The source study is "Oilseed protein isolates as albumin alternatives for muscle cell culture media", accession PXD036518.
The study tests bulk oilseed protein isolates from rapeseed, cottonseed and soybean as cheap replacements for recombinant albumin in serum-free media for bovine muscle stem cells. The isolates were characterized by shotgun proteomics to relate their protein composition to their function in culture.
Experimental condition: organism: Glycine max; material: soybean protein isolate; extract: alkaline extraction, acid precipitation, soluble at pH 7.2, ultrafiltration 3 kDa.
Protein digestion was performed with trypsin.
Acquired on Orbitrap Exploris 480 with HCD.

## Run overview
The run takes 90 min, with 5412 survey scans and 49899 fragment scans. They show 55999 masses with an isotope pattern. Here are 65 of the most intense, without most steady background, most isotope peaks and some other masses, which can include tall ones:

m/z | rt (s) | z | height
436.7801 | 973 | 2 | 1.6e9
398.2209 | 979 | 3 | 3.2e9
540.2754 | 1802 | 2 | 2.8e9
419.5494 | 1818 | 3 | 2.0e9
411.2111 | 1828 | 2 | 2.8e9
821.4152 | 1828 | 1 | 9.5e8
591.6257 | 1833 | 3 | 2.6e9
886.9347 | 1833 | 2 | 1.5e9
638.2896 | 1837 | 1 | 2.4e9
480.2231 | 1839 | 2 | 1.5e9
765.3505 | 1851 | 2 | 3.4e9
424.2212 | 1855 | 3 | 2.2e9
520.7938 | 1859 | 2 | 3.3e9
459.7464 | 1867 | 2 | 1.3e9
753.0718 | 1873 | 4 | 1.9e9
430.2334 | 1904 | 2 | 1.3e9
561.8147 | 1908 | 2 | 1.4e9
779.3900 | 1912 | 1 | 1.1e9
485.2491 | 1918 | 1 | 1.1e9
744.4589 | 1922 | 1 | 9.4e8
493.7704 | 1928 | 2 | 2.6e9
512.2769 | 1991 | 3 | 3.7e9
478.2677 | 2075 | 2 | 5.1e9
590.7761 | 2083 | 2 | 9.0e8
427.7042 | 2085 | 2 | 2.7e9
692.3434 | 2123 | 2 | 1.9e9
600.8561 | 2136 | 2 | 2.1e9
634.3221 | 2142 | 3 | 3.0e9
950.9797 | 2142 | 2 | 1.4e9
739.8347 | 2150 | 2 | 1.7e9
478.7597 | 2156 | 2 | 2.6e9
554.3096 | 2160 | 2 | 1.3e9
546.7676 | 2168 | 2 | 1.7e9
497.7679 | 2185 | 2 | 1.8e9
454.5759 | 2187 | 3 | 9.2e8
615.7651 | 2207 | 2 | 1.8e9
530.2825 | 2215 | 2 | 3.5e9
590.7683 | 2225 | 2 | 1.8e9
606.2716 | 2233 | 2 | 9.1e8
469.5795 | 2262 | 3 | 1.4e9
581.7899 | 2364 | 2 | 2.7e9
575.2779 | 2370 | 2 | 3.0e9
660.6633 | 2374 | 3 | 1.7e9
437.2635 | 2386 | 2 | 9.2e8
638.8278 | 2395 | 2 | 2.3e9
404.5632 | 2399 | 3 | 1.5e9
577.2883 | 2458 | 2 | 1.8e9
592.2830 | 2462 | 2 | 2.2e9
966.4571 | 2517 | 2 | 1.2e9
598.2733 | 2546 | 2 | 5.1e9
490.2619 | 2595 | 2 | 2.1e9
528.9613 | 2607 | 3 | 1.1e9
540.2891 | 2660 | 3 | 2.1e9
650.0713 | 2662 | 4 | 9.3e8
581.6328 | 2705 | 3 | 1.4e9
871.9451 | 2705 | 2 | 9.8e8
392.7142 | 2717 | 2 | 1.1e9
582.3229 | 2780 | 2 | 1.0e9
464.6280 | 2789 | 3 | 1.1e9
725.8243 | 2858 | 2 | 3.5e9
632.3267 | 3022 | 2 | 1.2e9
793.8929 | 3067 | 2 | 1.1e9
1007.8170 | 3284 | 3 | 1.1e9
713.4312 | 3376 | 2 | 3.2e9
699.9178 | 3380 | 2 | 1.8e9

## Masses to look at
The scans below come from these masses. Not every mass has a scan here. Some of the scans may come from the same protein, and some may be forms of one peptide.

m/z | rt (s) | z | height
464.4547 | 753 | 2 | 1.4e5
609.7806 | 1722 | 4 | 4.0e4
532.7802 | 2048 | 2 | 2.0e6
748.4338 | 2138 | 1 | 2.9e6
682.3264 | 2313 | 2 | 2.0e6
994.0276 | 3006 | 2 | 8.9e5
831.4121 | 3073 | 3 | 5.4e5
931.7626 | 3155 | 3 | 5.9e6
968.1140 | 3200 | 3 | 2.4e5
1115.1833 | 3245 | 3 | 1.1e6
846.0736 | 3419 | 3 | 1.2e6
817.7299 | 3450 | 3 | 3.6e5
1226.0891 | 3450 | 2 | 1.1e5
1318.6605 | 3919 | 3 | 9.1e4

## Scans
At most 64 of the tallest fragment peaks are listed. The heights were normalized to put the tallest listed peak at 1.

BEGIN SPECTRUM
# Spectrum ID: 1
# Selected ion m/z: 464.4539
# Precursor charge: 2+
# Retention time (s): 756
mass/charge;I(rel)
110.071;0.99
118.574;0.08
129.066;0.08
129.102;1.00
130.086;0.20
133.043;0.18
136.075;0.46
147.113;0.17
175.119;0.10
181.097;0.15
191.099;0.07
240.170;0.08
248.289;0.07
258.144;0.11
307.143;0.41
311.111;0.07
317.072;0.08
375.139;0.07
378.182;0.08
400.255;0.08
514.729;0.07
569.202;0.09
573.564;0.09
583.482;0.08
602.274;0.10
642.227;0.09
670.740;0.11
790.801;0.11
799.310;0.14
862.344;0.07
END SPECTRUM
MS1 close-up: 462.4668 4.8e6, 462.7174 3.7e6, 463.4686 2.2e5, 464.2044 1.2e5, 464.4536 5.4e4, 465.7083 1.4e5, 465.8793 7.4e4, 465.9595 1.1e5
Likeliest peptide: no peptide assigned

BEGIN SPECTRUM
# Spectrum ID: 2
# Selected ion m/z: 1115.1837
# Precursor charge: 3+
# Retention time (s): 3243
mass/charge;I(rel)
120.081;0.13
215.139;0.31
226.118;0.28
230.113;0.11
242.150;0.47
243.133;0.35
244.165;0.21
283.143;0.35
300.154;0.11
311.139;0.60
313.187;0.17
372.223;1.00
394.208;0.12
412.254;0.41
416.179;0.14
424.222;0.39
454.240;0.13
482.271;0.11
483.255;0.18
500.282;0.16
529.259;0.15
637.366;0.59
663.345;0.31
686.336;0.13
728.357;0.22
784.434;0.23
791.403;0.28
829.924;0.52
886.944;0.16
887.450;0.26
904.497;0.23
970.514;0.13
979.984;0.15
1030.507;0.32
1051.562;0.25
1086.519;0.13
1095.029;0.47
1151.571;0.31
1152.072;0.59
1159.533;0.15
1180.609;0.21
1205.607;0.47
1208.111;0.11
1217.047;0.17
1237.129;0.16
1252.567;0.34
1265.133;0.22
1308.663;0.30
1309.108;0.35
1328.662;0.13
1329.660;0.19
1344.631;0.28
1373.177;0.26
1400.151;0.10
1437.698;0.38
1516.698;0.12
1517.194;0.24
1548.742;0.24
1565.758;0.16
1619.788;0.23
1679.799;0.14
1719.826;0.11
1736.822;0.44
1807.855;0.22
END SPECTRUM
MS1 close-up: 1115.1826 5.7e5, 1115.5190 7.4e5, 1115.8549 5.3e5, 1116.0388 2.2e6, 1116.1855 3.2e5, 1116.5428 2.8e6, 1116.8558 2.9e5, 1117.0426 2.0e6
Likeliest peptide: no confident match
Seems to contain ions of: FYLAGNQEQEFLQYQPQK, 2+, precursor 1116.04. Ions: b2 311.139, y3 372.223, b3 424.222, y4 500.282, y5 663.345, y6 791.403, y8 1051.562, y10 1308.663, y11 1437.698, y12 1565.758, y13 1679.799, y14 1736.822, y15 1807.855

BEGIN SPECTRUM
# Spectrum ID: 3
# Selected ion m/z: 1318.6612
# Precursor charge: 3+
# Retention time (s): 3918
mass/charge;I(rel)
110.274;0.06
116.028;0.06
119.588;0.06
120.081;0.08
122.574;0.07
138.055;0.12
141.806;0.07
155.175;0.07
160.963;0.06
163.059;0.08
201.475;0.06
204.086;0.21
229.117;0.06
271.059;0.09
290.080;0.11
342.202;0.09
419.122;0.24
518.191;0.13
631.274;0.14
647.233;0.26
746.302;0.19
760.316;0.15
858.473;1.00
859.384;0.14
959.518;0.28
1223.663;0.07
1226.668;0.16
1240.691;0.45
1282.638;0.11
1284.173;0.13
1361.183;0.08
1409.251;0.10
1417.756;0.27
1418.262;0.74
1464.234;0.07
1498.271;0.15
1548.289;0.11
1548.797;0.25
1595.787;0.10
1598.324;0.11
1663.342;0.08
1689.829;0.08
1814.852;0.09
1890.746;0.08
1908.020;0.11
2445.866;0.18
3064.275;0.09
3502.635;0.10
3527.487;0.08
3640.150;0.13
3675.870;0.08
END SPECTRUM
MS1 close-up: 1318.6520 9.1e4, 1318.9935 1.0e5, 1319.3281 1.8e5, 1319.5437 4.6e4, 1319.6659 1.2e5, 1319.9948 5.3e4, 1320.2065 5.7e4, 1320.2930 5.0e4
Likeliest peptide: IDLC[+57.0215]EEVTC[+57.0215]PVAN[+0.9840]GNFLISHTQTLPAITPPGPYSLK
Certainty: fairly confident, 85%
Protein: MD-2-related lipid-recognition domain-containing protein (C6T2C1)
Matched peaks:
m/z 858.473: y8
m/z 959.518: y9
m/z 1240.691: y12
m/z 1908.020: y18
m/z 1226.668: y23++
m/z 1284.173: y24++
m/z 1417.756: y27++
m/z 1548.289: y29++
m/z 229.117: b2
m/z 342.202: b3
m/z 631.274: b5
m/z 760.316: b6
m/z 859.384: b7
m/z 1223.663: y12-NH3
m/z 1409.251: y27-NH3++
m/z 290.080: int. C[+57.0215]E
m/z 419.122: int. C[+57.0215]EE
m/z 518.191: int. DLC[+57.0215]E
m/z 120.081: imm(F)
m/z 1418.262: y27++ iso1
m/z 1548.797: y29++ iso1

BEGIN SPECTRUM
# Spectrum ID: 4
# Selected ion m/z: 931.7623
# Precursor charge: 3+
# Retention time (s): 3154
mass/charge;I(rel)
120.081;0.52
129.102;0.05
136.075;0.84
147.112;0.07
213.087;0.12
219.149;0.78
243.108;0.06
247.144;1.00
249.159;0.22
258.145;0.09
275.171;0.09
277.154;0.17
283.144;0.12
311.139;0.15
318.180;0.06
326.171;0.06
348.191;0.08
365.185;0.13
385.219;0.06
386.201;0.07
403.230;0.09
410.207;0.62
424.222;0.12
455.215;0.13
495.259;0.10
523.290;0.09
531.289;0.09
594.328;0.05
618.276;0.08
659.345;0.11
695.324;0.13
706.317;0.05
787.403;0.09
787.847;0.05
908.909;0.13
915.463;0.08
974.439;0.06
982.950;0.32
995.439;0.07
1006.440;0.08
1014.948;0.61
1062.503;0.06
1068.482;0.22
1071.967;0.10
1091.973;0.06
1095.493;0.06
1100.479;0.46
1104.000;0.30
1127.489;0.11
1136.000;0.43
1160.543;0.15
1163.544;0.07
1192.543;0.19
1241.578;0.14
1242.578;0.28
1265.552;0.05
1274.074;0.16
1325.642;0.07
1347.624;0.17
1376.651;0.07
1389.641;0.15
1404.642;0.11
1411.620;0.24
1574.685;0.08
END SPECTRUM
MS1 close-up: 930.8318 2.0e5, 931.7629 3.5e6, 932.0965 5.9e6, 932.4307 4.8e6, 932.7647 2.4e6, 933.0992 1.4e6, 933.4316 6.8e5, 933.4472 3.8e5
Likeliest peptide: no confident match

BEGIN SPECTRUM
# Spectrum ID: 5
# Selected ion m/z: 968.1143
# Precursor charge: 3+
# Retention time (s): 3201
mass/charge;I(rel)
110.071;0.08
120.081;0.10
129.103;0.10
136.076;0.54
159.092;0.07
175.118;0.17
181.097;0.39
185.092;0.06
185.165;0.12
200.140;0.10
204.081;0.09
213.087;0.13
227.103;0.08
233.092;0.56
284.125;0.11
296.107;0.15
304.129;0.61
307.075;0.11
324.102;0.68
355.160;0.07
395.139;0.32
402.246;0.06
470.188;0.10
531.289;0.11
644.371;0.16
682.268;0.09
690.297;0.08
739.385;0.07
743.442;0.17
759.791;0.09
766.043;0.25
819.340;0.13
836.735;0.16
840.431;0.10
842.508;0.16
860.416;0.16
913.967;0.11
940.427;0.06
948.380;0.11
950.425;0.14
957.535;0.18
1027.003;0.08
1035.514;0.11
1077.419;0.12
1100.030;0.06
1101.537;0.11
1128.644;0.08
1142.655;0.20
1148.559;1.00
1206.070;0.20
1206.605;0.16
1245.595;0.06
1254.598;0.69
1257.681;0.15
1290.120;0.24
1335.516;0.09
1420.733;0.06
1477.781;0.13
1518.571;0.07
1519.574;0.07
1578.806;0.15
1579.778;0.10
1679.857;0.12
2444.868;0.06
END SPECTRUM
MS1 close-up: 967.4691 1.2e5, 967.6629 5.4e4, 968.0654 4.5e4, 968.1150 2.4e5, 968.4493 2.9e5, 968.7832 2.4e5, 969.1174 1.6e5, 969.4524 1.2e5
Likeliest peptide: YC[+57.0215]APDPEQDFTTGYDGKDVVIENLR
Certainty: confident, 99%
Protein: EGF-like domain-containing protein (LOC100820115, I1JAY8)
Matched peaks:
m/z 175.118: y1
m/z 402.246: y3
m/z 531.289: y4
m/z 644.371: y5
m/z 743.442: y6
m/z 842.508: y7
m/z 957.535: y8
m/z 1142.655: y10
m/z 1257.681: y11
m/z 1420.733: y12
m/z 739.385: y13++
m/z 1578.806: y14
m/z 1679.857: y15
m/z 840.431: y15++
m/z 913.967: y16++
m/z 1035.514: y18++
m/z 1100.030: y19++
m/z 1148.559: y20++
m/z 1206.070: y21++
m/z 1254.598: y22++
m/z 836.735: y22+++
m/z 1290.120: y23++
m/z 860.416: y23+++
m/z 324.102: b2
m/z 395.139: b3
m/z 1027.003: y18-NH3++
m/z 1245.595: y22-H2O++
m/z 296.107: a2
m/z 185.092: int. PD-CO
m/z 213.087: int. PD
m/z 227.103: int. PE
m/z 284.125: int. APD
m/z 355.160: int. PEQ
m/z 470.188: int. DPEQ
m/z 682.268: int. PDPEQD
m/z 120.081: imm(F)
m/z 136.076: imm(Y)

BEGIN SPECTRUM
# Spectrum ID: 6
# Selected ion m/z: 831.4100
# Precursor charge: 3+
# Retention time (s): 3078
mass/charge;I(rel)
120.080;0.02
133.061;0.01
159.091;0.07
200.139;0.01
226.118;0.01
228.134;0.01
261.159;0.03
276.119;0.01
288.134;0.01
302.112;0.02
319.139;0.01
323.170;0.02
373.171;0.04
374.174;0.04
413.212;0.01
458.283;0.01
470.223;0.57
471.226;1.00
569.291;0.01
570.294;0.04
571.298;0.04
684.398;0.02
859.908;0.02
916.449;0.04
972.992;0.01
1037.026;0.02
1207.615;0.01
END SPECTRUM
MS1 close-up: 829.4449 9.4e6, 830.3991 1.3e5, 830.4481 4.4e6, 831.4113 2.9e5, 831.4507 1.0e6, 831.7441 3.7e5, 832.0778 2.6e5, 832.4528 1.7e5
Likeliest peptide: no confident match

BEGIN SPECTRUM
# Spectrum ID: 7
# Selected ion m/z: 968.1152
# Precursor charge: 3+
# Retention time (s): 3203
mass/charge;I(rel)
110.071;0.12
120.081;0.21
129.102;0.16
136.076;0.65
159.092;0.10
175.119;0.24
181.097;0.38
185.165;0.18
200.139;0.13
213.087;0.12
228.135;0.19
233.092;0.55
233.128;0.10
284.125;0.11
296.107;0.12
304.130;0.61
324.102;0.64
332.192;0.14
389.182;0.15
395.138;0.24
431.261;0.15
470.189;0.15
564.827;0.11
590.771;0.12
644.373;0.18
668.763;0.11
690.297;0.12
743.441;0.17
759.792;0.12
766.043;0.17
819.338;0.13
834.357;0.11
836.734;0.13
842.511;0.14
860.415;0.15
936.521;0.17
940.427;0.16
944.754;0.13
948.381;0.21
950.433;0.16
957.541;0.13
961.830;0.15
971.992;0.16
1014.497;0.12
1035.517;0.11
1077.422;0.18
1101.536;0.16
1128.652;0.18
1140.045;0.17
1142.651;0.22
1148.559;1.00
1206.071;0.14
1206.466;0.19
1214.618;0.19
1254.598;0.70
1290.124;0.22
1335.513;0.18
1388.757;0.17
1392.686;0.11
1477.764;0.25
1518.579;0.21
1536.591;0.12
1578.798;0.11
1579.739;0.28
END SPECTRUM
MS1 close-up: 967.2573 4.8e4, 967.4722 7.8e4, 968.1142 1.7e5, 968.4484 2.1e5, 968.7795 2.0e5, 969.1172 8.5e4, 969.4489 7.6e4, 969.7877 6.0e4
The same precursor as scan 5 and at about the same time. Recurring here: scan 5's y10, y18++, y20++, y21++, y22++, y22+++, y23++ and y23+++.
Likeliest peptide: YC[+57.0215]APDPEQDFTTGYDGKDVVIENLR
Certainty: fairly confident, 90%
Protein: EGF-like domain-containing protein (LOC100820115, I1JAY8)
Matched peaks:
m/z 175.119: y1
m/z 644.373: y5
m/z 743.441: y6
m/z 842.511: y7
m/z 957.541: y8
m/z 1142.651: y10
m/z 1477.764: y13
m/z 1035.517: y18++
m/z 1148.559: y20++
m/z 1206.071: y21++
m/z 1254.598: y22++
m/z 836.734: y22+++
m/z 1290.124: y23++
m/z 860.415: y23+++
m/z 324.102: b2
m/z 395.138: b3
m/z 1140.045: y20-NH3++
m/z 296.107: a2
m/z 200.139: int. NL-CO
m/z 213.087: int. PD
m/z 228.135: int. NL
m/z 284.125: int. APD
m/z 470.189: int. DPEQ
m/z 120.081: imm(F)
m/z 136.076: imm(Y)

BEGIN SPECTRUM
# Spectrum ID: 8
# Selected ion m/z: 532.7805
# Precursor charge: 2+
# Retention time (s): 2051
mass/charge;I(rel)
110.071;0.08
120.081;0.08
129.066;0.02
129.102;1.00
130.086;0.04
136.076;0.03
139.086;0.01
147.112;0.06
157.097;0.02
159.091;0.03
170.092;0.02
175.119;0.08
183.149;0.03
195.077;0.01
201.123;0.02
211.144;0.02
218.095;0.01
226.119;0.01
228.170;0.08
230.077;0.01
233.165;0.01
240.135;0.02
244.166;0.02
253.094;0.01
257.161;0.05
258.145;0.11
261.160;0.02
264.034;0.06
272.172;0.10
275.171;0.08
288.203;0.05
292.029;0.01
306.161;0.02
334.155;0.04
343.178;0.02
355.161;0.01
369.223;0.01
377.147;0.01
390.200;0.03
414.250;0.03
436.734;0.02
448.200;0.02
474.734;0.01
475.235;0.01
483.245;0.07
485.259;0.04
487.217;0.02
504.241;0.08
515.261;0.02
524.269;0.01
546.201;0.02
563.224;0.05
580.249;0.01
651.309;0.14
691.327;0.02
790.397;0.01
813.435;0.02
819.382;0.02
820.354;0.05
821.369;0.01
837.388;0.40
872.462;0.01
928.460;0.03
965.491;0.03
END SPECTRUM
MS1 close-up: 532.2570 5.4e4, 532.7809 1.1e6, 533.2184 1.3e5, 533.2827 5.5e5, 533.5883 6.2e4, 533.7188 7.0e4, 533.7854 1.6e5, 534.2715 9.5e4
Likeliest peptide: VKWFNDQK
Certainty: confident, 99%
Protein: CSD domain-containing protein (GLYMA_11G105900, A0A0R0HF66)
Matched peaks:
m/z 147.112: y1
m/z 275.171: y2
m/z 390.200: y3
m/z 504.241: y4
m/z 651.309: y5
m/z 837.388: y6
m/z 965.491: y7
m/z 483.245: y7++
m/z 228.170: b2
m/z 414.250: b3
m/z 129.102: y1-H2O
m/z 130.086: y1-NH3
m/z 257.161: y2-H2O
m/z 258.145: y2-NH3
m/z 487.217: y4-NH3
m/z 819.382: y6-H2O
m/z 820.354: y6-NH3
m/z 474.734: y7-NH3++
m/z 211.144: b2-NH3
m/z 524.269: p-NH3++
m/z 377.147: int. FND
m/z 448.200: int. WFN
m/z 563.224: int. WFND
m/z 120.081: imm(F)
m/z 159.091: imm(W)

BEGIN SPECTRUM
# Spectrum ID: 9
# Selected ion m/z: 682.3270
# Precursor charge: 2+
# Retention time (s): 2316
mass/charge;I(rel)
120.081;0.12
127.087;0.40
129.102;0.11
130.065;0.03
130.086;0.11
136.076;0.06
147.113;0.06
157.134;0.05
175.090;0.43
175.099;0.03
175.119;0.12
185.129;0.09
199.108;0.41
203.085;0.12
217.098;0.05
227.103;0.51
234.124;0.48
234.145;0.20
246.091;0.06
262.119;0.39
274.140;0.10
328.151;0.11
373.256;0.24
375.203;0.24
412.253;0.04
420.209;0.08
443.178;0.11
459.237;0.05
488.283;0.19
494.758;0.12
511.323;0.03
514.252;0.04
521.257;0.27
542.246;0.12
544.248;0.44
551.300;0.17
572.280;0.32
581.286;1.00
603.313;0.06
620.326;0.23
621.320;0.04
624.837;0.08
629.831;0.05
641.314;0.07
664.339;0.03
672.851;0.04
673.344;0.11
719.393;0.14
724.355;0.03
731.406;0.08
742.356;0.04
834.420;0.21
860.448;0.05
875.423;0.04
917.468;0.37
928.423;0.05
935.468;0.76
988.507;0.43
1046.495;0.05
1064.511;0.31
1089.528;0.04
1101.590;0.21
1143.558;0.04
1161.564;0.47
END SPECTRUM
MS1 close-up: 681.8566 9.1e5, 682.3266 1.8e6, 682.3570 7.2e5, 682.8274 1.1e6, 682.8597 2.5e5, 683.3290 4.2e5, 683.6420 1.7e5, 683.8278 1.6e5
Likeliest peptide: AMPETDVVTGESK
Certainty: fairly confident, 90%
Protein: Acyl carrier protein (C6TGL5)
Matched peaks:
m/z 147.113: y1
m/z 234.145: y2
m/z 420.209: y4
m/z 521.257: y5
m/z 620.326: y6
m/z 719.393: y7
m/z 834.420: y8
m/z 935.468: y9
m/z 1064.511: y10
m/z 1161.564: y11
m/z 581.286: y11++
m/z 203.085: b2
m/z 129.102: y1-H2O
m/z 130.086: y1-NH3
m/z 459.237: y9-H2O++
m/z 1046.495: y10-H2O
m/z 1143.558: y11-H2O
m/z 572.280: y11-H2O++
m/z 175.090: a2
m/z 199.108: int. PE-CO
m/z 227.103: int. PE
m/z 328.151: int. PET
m/z 443.178: int. PETD
m/z 542.246: int. PETDV
m/z 641.314: int. PETDVV

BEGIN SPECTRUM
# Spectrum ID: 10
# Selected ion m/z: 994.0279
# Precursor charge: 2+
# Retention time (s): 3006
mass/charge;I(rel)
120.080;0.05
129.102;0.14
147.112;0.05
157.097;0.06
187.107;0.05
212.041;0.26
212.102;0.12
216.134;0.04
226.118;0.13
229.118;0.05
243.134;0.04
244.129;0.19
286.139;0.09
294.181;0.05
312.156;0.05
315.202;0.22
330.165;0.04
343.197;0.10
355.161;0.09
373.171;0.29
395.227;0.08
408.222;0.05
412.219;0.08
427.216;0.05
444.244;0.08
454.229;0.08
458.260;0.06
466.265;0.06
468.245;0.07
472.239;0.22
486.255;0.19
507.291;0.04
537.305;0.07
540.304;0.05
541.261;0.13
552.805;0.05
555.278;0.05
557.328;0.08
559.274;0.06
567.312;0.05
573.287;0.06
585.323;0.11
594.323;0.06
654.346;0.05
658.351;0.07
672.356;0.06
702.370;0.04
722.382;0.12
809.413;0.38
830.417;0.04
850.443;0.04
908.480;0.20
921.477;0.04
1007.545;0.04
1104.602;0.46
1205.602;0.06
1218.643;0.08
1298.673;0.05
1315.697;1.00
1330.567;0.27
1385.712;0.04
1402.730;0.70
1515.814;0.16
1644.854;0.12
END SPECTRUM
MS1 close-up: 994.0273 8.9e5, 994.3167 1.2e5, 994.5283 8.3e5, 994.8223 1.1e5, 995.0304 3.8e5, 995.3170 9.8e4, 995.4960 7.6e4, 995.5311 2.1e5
Likeliest peptide: VSGVEISPNPVVSGQAATFK
Certainty: confident, 99%
Protein: MD-2-related lipid-recognition domain-containing protein (C6T2C1)
Matched peaks:
m/z 147.112: y1
m/z 294.181: y2
m/z 395.227: y3
m/z 466.265: y4
m/z 537.305: y5
m/z 722.382: y7
m/z 809.413: y8
m/z 908.480: y9
m/z 1007.545: y10
m/z 1104.602: y11
m/z 552.805: y11++
m/z 1218.643: y12
m/z 1315.697: y13
m/z 658.351: y13++
m/z 1402.730: y14
m/z 1515.814: y15
m/z 1644.854: y16
m/z 187.107: b2
m/z 244.129: b3
m/z 343.197: b4
m/z 472.239: b5
m/z 585.323: b6
m/z 672.356: b7
m/z 129.102: y1-H2O
m/z 1298.673: y13-NH3
m/z 1385.712: y14-NH3
m/z 226.118: b3-H2O
m/z 454.229: b5-H2O
m/z 567.312: b6-H2O
m/z 654.346: b7-H2O
m/z 216.134: a3
m/z 315.202: a4
m/z 444.244: a5
m/z 557.328: a6
m/z 157.097: int. GV
m/z 212.102: int. PN
m/z 229.118: int. VE
m/z 243.134: int. EI
m/z 286.139: int. GVE
m/z 312.156: int. EIS-H2O
m/z 330.165: int. EIS
m/z 373.171: int. SGVE
m/z 408.222: int. PNPV
m/z 412.219: int. ISPN
m/z 427.216: int. EISP
m/z 507.291: int. PNPVV
m/z 594.323: int. PNPVVS
m/z 120.080: imm(F)

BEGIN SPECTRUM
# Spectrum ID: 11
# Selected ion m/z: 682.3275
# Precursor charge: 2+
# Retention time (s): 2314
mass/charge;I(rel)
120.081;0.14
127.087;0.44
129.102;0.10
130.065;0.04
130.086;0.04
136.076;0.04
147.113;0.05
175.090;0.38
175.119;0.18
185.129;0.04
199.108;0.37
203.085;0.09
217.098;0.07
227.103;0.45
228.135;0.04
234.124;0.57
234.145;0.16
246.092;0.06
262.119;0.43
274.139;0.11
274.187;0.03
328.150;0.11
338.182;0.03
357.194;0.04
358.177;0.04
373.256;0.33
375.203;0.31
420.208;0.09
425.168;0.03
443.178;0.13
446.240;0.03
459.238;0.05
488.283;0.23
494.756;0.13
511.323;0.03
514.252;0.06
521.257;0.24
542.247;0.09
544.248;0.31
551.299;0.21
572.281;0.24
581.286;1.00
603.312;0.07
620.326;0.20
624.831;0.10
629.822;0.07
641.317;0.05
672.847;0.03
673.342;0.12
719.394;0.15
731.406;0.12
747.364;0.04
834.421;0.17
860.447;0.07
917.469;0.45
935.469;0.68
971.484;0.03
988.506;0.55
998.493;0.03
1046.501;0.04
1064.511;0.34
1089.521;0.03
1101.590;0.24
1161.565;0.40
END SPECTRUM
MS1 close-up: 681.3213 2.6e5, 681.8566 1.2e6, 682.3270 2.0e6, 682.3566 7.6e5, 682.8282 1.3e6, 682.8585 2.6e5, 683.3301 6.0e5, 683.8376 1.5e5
Same precursor as scan 9 and at about the same time. The peaks in common include scan 9's y5, y6, y7, y8, y9, y10, y11 and y11++.
Likeliest peptide: AMPETDVVTGESK
Certainty: fairly confident, 90%
Protein: Acyl carrier protein (C6TGL5)
Matched peaks:
m/z 147.113: y1
m/z 234.145: y2
m/z 420.208: y4
m/z 521.257: y5
m/z 620.326: y6
m/z 719.394: y7
m/z 834.421: y8
m/z 935.469: y9
m/z 1064.511: y10
m/z 1161.565: y11
m/z 581.286: y11++
m/z 203.085: b2
m/z 129.102: y1-H2O
m/z 130.086: y1-NH3
m/z 459.238: y9-H2O++
m/z 1046.501: y10-H2O
m/z 572.281: y11-H2O++
m/z 175.090: a2
m/z 199.108: int. PE-CO
m/z 227.103: int. PE
m/z 328.150: int. PET
m/z 443.178: int. PETD
m/z 542.247: int. PETDV
m/z 641.317: int. PETDVV

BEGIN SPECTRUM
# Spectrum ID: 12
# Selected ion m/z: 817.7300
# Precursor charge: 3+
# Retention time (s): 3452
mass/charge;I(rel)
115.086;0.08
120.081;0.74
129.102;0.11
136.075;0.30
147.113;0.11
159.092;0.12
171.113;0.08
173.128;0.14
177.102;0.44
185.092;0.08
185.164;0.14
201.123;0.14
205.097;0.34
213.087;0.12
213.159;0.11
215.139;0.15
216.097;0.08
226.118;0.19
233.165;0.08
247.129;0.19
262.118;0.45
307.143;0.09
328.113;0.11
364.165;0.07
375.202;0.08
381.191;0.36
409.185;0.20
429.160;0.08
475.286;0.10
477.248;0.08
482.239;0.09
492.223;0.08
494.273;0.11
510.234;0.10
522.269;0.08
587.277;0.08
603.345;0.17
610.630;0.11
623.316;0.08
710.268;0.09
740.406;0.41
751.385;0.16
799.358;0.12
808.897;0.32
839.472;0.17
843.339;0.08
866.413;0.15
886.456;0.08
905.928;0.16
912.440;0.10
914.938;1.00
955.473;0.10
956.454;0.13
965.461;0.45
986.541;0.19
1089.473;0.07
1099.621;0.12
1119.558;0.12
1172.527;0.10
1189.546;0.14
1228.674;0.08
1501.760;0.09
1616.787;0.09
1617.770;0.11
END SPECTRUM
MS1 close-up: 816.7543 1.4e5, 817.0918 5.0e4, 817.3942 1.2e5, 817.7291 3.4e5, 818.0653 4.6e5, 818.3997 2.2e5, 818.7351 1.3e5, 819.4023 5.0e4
Likeliest peptide: GFGFITPDDGSEELFVHQSQIK
Certainty: confident, 99%
Protein: CSD domain-containing protein (GLYMA_11G105900, A0A0R0HF66)
Matched peaks:
m/z 147.113: y1
m/z 475.286: y4
m/z 603.345: y5
m/z 740.406: y6
m/z 839.472: y7
m/z 986.541: y8
m/z 1099.621: y9
m/z 1228.674: y10
m/z 1501.760: y13
m/z 751.385: y13++
m/z 1616.787: y14
m/z 808.897: y14++
m/z 866.413: y15++
m/z 914.938: y16++
m/z 965.461: y17++
m/z 205.097: b2
m/z 262.118: b3
m/z 409.185: b4
m/z 522.269: b5
m/z 623.316: b6
m/z 129.102: y1-H2O
m/z 905.928: y16-H2O++
m/z 956.454: y17-H2O++
m/z 177.102: a2
m/z 381.191: a4
m/z 494.273: a5
m/z 185.092: int. PD-CO
m/z 213.087: int. PD
m/z 215.139: int. IT
m/z 216.097: int. QS
m/z 328.113: int. PDD
m/z 429.160: int. TPDD
m/z 120.081: imm(F)

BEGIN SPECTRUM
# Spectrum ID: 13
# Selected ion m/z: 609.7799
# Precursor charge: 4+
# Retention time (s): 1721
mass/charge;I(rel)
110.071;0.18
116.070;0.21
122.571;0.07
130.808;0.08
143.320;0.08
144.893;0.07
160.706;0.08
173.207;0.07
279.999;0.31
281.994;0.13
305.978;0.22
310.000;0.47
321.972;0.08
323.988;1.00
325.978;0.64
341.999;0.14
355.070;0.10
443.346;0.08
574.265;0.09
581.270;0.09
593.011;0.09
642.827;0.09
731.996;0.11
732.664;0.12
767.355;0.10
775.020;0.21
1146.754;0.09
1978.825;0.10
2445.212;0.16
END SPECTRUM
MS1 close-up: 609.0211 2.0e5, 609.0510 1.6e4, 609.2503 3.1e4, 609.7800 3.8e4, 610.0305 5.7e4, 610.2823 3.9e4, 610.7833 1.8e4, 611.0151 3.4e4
Likeliest peptide: unknown

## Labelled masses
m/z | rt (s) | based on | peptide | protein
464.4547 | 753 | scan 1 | no label | -
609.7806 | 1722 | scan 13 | no label | -
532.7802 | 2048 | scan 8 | VKWFNDQK | CSD domain-containing protein (A0A0R0HF66)
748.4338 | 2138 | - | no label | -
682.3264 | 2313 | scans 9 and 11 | AMPETDVVTGESK | Acyl carrier protein (C6TGL5)
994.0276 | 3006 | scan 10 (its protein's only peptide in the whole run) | VSGVEISPNPVVSGQAATFK | MD-2-related lipid-recognition domain-containing protein (C6T2C1) (rests on one peptide)
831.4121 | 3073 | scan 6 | no label | -
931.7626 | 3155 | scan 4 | no label | -
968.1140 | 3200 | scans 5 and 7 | YC[+57.0215]APDPEQDFTTGYDGKDVVIENLR | EGF-like domain-containing protein (I1JAY8)
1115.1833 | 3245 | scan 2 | no label | -
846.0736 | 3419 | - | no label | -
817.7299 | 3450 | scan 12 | GFGFITPDDGSEELFVHQSQIK | CSD domain-containing protein (A0A0R0HF66)
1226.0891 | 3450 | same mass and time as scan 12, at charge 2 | GFGFITPDDGSEELFVHQSQIK | CSD domain-containing protein (A0A0R0HF66)
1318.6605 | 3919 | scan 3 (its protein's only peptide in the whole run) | IDLC[+57.0215]EEVTC[+57.0215]PVAN[+0.9840]GNFLISHTQTLPAITPPGPYSLK | MD-2-related lipid-recognition domain-containing protein (C6T2C1) (rests on one peptide)

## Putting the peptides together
- Scans 3 and 10: 2 peptides of MD-2-related lipid-recognition domain-containing protein (C6T2C1). These scans cover residues 44-63 and 93-128 of its 157 residues.
- Scans 8 and 12: 2 peptides of CSD domain-containing protein (GLYMA_11G105900, A0A0R0HF66). These scans cover residues 9-38 of its 212 residues.